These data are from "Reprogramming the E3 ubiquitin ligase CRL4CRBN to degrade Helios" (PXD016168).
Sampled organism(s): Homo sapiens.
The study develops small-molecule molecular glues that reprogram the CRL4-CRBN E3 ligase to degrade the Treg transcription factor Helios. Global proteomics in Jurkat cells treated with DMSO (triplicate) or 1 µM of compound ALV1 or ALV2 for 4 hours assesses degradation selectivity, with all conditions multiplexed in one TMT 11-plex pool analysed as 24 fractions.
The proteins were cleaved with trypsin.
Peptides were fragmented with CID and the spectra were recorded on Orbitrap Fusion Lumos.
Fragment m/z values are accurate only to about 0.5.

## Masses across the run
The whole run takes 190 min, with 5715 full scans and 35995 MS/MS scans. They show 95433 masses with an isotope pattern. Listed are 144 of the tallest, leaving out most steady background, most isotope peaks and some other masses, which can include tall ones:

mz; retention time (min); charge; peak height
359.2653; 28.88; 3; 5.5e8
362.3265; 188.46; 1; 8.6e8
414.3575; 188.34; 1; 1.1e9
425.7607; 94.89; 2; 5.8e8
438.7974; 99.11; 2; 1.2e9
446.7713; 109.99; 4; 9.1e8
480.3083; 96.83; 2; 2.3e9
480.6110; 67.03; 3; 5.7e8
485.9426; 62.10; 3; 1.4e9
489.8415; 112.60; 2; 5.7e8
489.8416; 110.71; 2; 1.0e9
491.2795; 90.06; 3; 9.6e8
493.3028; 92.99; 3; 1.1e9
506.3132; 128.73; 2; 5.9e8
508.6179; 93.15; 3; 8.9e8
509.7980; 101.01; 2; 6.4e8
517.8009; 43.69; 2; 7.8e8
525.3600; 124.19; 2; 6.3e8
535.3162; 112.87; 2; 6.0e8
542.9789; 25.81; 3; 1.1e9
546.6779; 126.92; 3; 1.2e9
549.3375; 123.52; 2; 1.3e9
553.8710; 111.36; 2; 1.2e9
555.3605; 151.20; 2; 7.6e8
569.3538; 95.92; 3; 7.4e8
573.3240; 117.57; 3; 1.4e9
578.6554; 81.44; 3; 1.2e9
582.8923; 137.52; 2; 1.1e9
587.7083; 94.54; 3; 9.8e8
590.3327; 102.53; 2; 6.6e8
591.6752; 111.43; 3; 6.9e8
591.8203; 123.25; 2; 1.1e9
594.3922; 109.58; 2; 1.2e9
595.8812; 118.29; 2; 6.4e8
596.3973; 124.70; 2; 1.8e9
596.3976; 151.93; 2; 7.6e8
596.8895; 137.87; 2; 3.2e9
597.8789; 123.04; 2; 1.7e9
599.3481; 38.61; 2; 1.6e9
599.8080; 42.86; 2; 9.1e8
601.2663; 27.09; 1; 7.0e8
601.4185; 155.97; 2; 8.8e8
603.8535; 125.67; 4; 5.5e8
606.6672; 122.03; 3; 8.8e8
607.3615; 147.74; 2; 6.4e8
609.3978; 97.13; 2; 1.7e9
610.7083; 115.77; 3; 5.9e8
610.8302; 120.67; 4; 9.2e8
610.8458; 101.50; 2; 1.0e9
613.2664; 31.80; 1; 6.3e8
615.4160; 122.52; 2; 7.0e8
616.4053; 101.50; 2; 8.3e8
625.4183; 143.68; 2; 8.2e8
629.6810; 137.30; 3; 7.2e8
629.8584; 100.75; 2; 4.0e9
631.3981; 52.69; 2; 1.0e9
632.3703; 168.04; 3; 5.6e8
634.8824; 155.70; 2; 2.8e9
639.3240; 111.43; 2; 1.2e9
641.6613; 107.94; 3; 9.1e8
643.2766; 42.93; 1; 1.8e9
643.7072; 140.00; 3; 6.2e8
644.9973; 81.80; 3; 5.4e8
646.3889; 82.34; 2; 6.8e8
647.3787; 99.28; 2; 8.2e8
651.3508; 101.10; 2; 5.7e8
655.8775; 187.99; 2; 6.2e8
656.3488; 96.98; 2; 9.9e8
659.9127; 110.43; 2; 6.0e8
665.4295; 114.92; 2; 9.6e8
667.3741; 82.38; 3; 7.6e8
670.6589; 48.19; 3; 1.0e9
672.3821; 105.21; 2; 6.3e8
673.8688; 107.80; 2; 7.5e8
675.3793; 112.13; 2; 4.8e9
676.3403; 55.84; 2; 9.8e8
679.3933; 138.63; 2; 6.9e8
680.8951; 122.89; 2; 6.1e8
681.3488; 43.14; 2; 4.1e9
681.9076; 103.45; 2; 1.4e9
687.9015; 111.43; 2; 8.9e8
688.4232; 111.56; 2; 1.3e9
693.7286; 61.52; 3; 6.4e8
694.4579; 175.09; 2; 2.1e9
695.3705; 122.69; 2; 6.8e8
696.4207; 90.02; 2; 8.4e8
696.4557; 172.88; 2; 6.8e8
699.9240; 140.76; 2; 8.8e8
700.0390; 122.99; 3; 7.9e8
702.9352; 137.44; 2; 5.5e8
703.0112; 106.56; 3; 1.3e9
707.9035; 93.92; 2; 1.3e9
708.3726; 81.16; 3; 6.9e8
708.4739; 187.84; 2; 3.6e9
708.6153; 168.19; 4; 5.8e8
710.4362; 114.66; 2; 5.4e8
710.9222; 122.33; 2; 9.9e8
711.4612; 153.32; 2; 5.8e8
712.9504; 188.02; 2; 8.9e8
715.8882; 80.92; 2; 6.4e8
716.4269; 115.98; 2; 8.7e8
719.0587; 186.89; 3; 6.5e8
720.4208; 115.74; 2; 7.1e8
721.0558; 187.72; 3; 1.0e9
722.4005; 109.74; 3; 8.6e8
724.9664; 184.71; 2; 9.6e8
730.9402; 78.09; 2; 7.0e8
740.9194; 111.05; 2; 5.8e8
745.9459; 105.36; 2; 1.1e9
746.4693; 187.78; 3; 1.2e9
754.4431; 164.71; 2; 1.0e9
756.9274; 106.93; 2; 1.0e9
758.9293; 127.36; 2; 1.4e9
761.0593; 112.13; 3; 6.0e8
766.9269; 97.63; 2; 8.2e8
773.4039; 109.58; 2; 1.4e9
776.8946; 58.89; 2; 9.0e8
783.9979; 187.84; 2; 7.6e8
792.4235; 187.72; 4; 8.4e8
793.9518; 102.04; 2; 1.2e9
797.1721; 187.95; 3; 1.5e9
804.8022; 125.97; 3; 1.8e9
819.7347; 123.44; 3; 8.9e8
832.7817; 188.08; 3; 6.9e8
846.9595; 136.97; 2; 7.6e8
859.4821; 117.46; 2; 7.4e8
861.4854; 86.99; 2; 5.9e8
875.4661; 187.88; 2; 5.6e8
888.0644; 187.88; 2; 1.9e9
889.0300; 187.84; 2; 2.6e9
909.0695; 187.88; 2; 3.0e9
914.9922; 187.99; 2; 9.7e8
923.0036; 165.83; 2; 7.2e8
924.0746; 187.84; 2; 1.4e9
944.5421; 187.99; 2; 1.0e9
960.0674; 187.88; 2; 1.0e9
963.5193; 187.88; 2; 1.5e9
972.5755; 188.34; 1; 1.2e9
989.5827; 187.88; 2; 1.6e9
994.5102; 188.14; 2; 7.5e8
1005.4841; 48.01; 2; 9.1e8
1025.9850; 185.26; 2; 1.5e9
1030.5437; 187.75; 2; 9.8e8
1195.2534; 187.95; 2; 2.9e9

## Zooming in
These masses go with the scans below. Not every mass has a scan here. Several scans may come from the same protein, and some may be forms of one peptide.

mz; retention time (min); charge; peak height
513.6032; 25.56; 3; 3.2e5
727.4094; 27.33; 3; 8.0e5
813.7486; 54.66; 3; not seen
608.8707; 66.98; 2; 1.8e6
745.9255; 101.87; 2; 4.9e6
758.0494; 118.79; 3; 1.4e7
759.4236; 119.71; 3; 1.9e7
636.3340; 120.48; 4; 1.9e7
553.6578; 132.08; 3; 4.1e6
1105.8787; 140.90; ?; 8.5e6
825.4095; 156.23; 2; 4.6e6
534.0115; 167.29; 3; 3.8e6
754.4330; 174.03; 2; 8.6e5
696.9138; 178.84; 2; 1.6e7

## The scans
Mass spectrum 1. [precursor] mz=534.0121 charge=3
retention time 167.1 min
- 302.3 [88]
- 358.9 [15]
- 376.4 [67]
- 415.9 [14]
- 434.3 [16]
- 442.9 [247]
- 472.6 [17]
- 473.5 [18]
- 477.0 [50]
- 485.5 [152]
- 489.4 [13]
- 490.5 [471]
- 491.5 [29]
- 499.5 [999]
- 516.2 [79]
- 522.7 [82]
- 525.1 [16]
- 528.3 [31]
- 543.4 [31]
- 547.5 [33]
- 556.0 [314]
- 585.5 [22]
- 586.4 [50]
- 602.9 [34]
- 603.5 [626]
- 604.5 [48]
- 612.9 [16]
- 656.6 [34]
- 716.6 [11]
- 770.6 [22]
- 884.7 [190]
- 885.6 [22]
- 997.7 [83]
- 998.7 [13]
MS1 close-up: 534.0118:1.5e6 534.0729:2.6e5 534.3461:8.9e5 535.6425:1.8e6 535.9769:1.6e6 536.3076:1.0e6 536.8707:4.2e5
Ions assigned:
  376.4 y1 +K(tmt)
  490.5 y2 +N
  603.5 y3 +I
  302.3 y3++
  716.6 y4 +I
  543.4 b3 +(tmt)-SLI
  656.6 b4 +L
  770.6 b5 +N
  884.7 b6 +N
  442.9 b6++
  997.7 b7 +I
  499.5 b7++
  556.0 b8++ +I
  585.5 y3-H2O
  528.3 precursor-H2O+++
  491.5 y2 13C
  604.5 y3 13C
  885.6 b6 13C
  998.7 b7 13C
Leading candidate: (tmt)-SLILNNIINK(tmt) (99%)
Source protein: Kinetochore-associated protein 1 (KNTC1, P50748)

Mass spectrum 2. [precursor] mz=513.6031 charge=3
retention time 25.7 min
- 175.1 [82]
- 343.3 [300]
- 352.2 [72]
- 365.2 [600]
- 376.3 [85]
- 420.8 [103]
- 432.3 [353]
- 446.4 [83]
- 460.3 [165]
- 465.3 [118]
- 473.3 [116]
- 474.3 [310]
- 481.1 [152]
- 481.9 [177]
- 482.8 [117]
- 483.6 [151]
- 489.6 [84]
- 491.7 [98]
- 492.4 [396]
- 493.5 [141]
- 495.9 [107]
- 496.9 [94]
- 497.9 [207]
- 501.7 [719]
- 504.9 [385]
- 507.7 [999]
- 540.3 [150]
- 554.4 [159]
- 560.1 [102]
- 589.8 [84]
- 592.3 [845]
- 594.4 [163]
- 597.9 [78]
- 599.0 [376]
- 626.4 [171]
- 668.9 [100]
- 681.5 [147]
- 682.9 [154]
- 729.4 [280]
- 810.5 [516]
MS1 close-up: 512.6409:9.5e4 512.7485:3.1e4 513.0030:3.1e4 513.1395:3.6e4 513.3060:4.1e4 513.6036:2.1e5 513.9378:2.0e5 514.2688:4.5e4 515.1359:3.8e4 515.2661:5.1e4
Ions assigned:
  175.1 y1 +R
  432.3 y4 +SGI
  592.3 y5 +C(cam)
  729.4 y6 +H
  365.2 y6++
  473.3 y8++ +SE
  501.7 y9++ +G
  599.0 y11++ +PP
  343.3 b1 +(tmt)-L
  594.4 b4 +PPG
  681.5 b5 +S
  810.5 b6 +E
  474.3 b7++ +H
  554.4 b8++ +C(cam)
  597.9 b9++ +S
  626.4 b10++ +G
  682.9 b11++ +I
  420.8 y7-H2O++
  507.7 precursor-H2O+++
Leading candidate: (tmt)-LPPGSEHC(cam)SGIR (99%)
Source protein: Nuclear pore membrane glycoprotein 210 (NUP210, Q8TEM1)

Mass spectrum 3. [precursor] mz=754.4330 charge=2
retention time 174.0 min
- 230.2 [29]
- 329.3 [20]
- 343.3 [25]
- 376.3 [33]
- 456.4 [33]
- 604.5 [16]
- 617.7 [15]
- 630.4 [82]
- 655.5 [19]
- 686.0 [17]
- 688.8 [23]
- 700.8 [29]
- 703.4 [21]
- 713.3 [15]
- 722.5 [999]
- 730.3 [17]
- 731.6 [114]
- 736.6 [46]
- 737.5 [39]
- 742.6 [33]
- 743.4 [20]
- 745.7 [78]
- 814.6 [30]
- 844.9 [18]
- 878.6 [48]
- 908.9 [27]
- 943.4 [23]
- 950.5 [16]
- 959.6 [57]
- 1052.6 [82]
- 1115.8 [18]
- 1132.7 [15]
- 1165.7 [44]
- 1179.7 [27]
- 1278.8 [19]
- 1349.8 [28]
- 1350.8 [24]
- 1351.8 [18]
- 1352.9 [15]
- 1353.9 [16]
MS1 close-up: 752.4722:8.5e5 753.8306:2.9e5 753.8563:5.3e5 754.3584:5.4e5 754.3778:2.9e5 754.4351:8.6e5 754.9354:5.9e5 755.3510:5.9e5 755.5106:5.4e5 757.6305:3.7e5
Ions assigned:
  376.3 y1 +K(tmt)
  731.6 y4 +LLE
  878.6 y5 +M(ox)
  1179.7 y7 +WD
  329.3 b1 +(tmt)-V
  630.4 b3 +WD
  1132.7 b7
  745.7 precursor-H2O++
Leading candidate: (tmt)-VWDM(ox)LLEK(tmt) (90%)
Source protein: Kinetochore-associated protein 1 (KNTC1, P50748)

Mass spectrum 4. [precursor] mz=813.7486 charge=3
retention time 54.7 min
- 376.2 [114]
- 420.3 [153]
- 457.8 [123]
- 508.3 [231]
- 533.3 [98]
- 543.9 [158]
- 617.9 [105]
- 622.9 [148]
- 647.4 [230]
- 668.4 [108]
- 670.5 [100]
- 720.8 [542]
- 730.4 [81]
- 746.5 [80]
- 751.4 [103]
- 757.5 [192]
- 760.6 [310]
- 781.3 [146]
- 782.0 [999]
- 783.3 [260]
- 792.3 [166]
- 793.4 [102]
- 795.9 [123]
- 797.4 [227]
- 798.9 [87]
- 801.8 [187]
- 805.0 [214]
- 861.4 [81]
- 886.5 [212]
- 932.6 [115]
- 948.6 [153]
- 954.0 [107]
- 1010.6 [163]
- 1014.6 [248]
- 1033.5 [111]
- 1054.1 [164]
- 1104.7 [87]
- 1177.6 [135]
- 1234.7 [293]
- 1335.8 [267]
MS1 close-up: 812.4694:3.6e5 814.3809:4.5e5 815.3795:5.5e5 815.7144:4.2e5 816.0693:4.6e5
Ions assigned:
  420.3 y4
  533.3 y5 +L
  670.5 y6 +H
  757.5 y7 +S
  886.5 y8 +E
  1014.6 y9 +Q
  1177.6 y10 +Y
  1234.7 y11 +G
  617.9 y11++
  1335.8 y12 +T
  668.4 y12++
  647.4 b5
  760.6 b6 +I
  861.4 b7 +T
  932.6 b8 +A
  1104.7 b10 +TA
  954.0 b17++
  1010.6 b18++ +L
  1054.1 b19++ +S
  1033.5 y20++ or b9
Leading candidate: (tmt)-SGTTAITATATGYQESHLSSAR (99%)
Source protein: Nuclear pore membrane glycoprotein 210 (NUP210, Q8TEM1)

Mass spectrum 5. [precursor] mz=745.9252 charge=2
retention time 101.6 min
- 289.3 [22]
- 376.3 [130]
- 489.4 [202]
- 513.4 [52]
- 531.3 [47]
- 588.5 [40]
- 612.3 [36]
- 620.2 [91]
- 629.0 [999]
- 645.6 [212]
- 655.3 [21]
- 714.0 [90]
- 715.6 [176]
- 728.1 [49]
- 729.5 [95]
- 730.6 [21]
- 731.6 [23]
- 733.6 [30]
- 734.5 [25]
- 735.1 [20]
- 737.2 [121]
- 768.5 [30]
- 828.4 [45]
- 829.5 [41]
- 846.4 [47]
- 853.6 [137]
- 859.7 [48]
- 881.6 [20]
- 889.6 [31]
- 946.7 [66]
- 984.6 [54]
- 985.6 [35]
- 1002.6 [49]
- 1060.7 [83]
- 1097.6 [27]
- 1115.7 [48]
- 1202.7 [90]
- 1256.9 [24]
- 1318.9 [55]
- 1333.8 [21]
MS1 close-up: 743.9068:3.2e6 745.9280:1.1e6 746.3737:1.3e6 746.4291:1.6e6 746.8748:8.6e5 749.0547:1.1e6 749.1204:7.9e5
Ions assigned:
  376.3 y1 +K(tmt)
  489.4 y2 +L
  588.5 y3 +V
  645.6 y4 +G
  859.7 y6 +DV
  946.7 y7 +S
  1060.7 y8 +N
  1256.9 y10 +PV
  629.0 y10++
  846.4 b8
  1002.6 b10 +GV
  1115.7 b11 +L
  620.2 y10-H2O++
  729.5 b7-H2O
  828.4 b8-H2O
  984.6 b10-H2O
  1097.6 b11-H2O
  737.2 precursor-H2O++
  730.6 b7-H2O 13C
Leading candidate: SFPVNSDVGVLK(tmt) (99%)
Source protein: Coatomer subunit delta (ARCN1, P48444)

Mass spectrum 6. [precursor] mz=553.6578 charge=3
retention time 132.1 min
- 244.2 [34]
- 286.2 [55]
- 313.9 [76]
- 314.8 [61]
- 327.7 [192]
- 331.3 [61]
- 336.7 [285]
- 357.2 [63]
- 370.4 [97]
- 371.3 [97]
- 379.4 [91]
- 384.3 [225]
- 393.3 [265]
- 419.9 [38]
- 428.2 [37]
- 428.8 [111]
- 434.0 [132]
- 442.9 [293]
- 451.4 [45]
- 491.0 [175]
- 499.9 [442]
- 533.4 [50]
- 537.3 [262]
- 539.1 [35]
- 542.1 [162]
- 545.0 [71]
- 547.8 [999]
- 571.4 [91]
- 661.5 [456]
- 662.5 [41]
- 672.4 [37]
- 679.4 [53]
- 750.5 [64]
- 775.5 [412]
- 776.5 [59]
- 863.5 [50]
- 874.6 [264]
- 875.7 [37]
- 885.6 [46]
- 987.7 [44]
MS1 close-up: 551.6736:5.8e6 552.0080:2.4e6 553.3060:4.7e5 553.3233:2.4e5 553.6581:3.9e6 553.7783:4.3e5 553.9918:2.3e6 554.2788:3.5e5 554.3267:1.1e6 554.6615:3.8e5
Ions assigned:
  451.4 y3 +LYR
  661.5 y5 +PL
  331.3 y5++
  775.5 y6 +N
  874.6 y7 +V
  987.7 y8 +L
  545.0 y9++ +T
  571.4 b3 +(tmt)-FGH
  286.2 b3++
  672.4 b4 +T
  336.7 b4++
  393.3 b5++ +L
  442.9 b6++ +V
  499.9 b7++ +N
  384.3 b5-H2O++
  434.0 b6-H2O++
  491.0 b7-H2O++
  547.8 precursor-H2O+++
  662.5 y5 13C
  776.5 y6 13C
  875.7 y7 13C
Leading candidate: (tmt)-FGHTLVNPLLYR (99%)
Source protein: Peroxidasin homolog (PXDN, Q92626)

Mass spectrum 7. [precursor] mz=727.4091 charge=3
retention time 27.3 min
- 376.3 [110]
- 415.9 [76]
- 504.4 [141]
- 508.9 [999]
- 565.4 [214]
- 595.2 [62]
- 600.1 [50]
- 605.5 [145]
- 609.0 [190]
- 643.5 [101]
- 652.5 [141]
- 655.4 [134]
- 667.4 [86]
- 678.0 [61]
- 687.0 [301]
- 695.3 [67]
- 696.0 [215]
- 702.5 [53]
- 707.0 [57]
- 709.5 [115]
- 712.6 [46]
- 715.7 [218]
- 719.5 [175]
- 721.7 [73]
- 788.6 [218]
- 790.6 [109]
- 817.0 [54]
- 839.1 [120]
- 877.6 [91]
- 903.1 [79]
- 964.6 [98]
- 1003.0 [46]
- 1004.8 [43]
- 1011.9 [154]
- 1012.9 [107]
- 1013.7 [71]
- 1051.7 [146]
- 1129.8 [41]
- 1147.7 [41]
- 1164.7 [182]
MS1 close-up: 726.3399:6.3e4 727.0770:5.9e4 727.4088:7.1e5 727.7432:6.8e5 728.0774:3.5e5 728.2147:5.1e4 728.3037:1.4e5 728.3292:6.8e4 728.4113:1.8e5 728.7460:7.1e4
Ions assigned:
  376.3 y1 +K(tmt)
  504.4 y2 +Q
  605.5 y3 +T
  719.5 y4 +N
  790.6 y5 +A
  877.6 y6 +S
  964.6 y7 +S
  1051.7 y8 +S
  1164.7 y9 +I
  415.9 b3++ +(tmt)-K(tmt)NE
  508.9 b5++ +AD
  1129.8 b6 +I
  565.4 b6++
  609.0 b7++ +S
  652.5 b8++ +S
  696.0 b9++ +S
  839.1 b12++ +ANT
  903.1 b13++ +Q
  702.5 y4-NH3
  1147.7 y9-NH3
  600.1 b7-H2O++
  643.5 b8-H2O++
  687.0 b9-H2O++
  788.6 b11++ or y13-H2O++
  721.7 precursor-H2O+++
Leading candidate: (tmt)-K(tmt)NEADISSSANTQK(tmt) (99%)
Source protein: PHD finger protein 20-like protein 1 (PHF20L1, A8MW92)

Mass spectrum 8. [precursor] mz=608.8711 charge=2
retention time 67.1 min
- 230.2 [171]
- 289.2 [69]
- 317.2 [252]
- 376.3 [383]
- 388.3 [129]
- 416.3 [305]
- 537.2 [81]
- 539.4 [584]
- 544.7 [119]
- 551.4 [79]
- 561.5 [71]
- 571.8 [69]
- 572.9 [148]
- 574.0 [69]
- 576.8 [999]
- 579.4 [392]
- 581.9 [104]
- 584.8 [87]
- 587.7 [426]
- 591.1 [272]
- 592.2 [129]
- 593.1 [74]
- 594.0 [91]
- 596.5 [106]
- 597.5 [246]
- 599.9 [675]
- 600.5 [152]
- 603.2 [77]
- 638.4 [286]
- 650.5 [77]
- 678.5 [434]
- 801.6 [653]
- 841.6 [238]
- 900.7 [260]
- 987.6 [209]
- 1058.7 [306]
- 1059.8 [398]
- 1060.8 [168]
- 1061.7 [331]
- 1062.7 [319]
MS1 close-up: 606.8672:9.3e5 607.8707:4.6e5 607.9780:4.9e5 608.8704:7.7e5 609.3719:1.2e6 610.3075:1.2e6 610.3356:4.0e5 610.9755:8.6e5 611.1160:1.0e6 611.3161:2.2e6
Ions assigned: no assignments
Leading candidate: no reliable match

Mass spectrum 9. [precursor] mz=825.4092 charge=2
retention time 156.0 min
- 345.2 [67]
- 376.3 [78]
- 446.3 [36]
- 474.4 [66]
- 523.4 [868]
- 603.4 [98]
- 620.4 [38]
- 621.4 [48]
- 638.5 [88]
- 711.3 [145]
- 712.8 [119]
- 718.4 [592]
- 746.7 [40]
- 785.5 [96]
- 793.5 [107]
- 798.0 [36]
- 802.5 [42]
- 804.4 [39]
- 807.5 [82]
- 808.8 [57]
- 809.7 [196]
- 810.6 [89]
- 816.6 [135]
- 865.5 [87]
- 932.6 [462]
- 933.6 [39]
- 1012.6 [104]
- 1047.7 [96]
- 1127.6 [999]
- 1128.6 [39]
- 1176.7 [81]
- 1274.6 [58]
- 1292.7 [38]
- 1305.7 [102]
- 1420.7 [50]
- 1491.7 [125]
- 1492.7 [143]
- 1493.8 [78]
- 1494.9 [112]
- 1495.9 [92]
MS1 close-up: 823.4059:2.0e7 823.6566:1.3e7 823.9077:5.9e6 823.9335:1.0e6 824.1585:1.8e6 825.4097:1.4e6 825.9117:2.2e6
Ions assigned:
  376.3 y1 +K(tmt)
  523.4 y2 +F
  638.5 y3 +D
  785.5 y4 +F
  932.6 y5 +F
  1047.7 y6 +D
  1176.7 y7 +E
  1305.7 y8 +E
  345.2 b1 +(tmt)-D
  474.4 b2 +E
  603.4 b3 +E
  718.4 b4 +D
  865.5 b5 +F
  1012.6 b6 +F
  1127.6 b7 +D
  1274.6 b8 +F
  620.4 y3-H2O
  621.4 y3-NH3
  446.3 a2
  816.6 precursor-H2O++
  933.6 y5 13C
  1128.6 b7 13C
Leading candidate: (tmt)-DEEDFFDFK(tmt) (99%)
Source protein: PHD finger protein 20-like protein 1 (PHF20L1, A8MW92)

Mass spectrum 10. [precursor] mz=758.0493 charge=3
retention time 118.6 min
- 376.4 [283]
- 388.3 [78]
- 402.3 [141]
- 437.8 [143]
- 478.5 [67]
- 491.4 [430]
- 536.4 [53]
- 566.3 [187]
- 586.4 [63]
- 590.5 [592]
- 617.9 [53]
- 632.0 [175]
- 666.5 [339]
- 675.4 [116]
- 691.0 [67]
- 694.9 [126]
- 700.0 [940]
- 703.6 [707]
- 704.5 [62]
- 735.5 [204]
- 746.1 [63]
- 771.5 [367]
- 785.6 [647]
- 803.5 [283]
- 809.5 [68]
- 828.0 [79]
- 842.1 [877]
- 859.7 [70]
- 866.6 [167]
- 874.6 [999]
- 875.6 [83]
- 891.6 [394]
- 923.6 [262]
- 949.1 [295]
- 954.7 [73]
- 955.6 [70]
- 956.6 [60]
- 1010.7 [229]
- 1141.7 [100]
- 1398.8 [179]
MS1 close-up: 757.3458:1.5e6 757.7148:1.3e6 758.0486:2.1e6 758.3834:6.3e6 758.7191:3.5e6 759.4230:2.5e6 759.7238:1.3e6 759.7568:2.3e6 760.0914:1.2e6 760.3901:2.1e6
Ions assigned:
  376.4 y1 +K(tmt)
  491.4 y2 +D
  590.5 y3 +V
  703.6 y4 +L
  866.6 y5 +Y
  923.6 y6 +G
  1010.7 y7 +S
  1141.7 y8 +M
  1398.8 y10 +PC(cam)
  700.0 y10++
  735.5 y11++ +A
  536.4 y12+++ +H
  666.5 b3 +(tmt)-LYC(cam)
  803.5 b4 +H
  402.3 b4++
  874.6 b5 +A
  437.8 b5++
  566.3 b7++ +PC(cam)
  632.0 b8++ +M
  675.4 b9++ +S
  785.6 b11++ +GY
  842.1 b12++ +L
  891.6 b13++ +V
  949.1 b14++ +D
  691.0 y10-H2O++
  694.9 b10-H2O++
  478.5 a2
  704.5 y4 13C
  875.6 b5 13C
Leading candidate: (tmt)-LYC(cam)HAPC(cam)MSGYLVDK(tmt) (99%)
Source protein: Leukocyte receptor cluster member 8 (LENG8, Q96PV6)

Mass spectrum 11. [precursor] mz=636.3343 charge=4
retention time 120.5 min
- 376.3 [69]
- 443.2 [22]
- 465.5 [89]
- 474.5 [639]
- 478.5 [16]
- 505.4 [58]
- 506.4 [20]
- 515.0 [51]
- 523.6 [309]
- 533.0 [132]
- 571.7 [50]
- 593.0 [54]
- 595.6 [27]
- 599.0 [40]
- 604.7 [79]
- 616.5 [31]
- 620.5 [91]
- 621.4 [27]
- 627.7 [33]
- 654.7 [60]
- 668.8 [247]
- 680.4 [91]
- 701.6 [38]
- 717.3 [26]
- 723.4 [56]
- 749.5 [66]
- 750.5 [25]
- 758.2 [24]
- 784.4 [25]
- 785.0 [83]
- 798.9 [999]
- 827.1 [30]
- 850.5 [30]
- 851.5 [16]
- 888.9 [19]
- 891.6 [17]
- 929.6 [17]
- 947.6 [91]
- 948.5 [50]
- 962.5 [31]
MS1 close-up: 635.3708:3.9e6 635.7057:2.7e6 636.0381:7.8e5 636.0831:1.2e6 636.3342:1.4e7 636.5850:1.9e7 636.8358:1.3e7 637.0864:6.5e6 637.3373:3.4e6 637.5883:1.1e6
Ions assigned:
  376.3 y1 +K(tmt)
  505.4 y2 +E
  620.5 y3 +D
  749.5 y4 +E
  850.5 y5 +T
  947.6 y6 +P
  474.5 y6++
  701.6 y10++
  758.2 y11++ +I
  616.5 b3 +(tmt)-SWL
  891.6 b5 +FQ
  515.0 b6++ +H
  668.8 b9++ +IGH
  798.9 b11++ +PY
  533.0 b11+++
  680.4 b15+++
  465.5 y6-H2O++
  506.4 y2 13C
  621.4 y3 13C
  750.5 y4 13C
  851.5 y5 13C
  948.5 y6 13C
Leading candidate: (tmt)-SWLFQHIGHPYPTEDEK(tmt) (99%)
Source protein: Homeobox protein PKNOX1 (PKNOX1, P55347)

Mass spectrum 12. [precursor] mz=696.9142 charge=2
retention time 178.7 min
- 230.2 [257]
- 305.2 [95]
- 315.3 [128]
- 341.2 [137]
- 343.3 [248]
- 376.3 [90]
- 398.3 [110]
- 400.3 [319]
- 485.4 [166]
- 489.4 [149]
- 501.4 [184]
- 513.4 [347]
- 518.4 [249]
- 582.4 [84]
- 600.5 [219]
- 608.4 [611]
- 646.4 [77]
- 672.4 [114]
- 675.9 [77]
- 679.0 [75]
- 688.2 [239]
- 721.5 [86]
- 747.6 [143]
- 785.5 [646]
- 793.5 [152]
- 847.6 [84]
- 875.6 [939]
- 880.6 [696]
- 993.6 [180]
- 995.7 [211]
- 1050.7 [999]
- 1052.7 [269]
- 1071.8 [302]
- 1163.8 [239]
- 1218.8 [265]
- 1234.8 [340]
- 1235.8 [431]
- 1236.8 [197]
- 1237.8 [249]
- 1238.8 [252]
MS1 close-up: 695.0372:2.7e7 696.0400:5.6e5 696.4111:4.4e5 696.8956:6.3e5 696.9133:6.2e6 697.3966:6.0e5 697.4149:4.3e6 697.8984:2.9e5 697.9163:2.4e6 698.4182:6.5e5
Ions assigned:
  518.4 y4
  646.4 y5 +Q
  793.5 y6 +F
  880.6 y7 +S
  993.6 y8 +I
  1050.7 y9 +G
  343.3 b1 +(tmt)-L
  400.3 b2 +G
  513.4 b3 +I
  600.5 b4 +S
  747.6 b5 +F
  875.6 b6 +Q
  1071.8 b8 +PV
  1218.8 b9 +F
  305.2 y2-NH3
  501.4 y4-NH3
  582.4 b4-H2O
  315.3 a1
  485.4 a3
  847.6 a6
  688.2 precursor-H2O++
Leading candidate: (tmt)-LGISFQPVFR (99%)
Source protein: Kinetochore-associated protein 1 (KNTC1, P50748)

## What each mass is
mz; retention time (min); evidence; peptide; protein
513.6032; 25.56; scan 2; (tmt)-LPPGSEHC(cam)SGIR; NUP210
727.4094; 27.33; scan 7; (tmt)-K(tmt)NEADISSSANTQK(tmt); PHF20L1
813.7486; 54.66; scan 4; (tmt)-SGTTAITATATGYQESHLSSAR; NUP210
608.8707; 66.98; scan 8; unassigned; -
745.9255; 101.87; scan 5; SFPVNSDVGVLK(tmt); ARCN1
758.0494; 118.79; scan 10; (tmt)-LYC(cam)HAPC(cam)MSGYLVDK(tmt); LENG8
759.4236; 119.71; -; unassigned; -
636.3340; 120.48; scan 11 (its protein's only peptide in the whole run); (tmt)-SWLFQHIGHPYPTEDEK(tmt); PKNOX1 (rests on one peptide)
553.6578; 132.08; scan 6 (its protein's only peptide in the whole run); (tmt)-FGHTLVNPLLYR; PXDN (rests on one peptide)
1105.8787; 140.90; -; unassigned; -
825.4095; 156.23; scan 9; (tmt)-DEEDFFDFK(tmt); PHF20L1
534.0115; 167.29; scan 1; (tmt)-SLILNNIINK(tmt); KNTC1
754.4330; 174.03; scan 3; (tmt)-VWDM(ox)LLEK(tmt); KNTC1
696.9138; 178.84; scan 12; (tmt)-LGISFQPVFR; KNTC1

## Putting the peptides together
- Scans 1, 3 and 12: 3 peptides of Kinetochore-associated protein 1 (KNTC1, P50748). These scans cover residues 1414-1423, 1815-1822 and 2126-2135 of its 2209 residues.
- Scans 2 and 4: 2 peptides of Nuclear pore membrane glycoprotein 210 (NUP210, Q8TEM1). These scans cover residues 598-609 and 851-872 of its 1887 residues.
- Scans 7 and 9: 2 peptides of PHD finger protein 20-like protein 1 (PHF20L1, A8MW92). These scans cover residues 80-88 and 321-334 of its 1017 residues.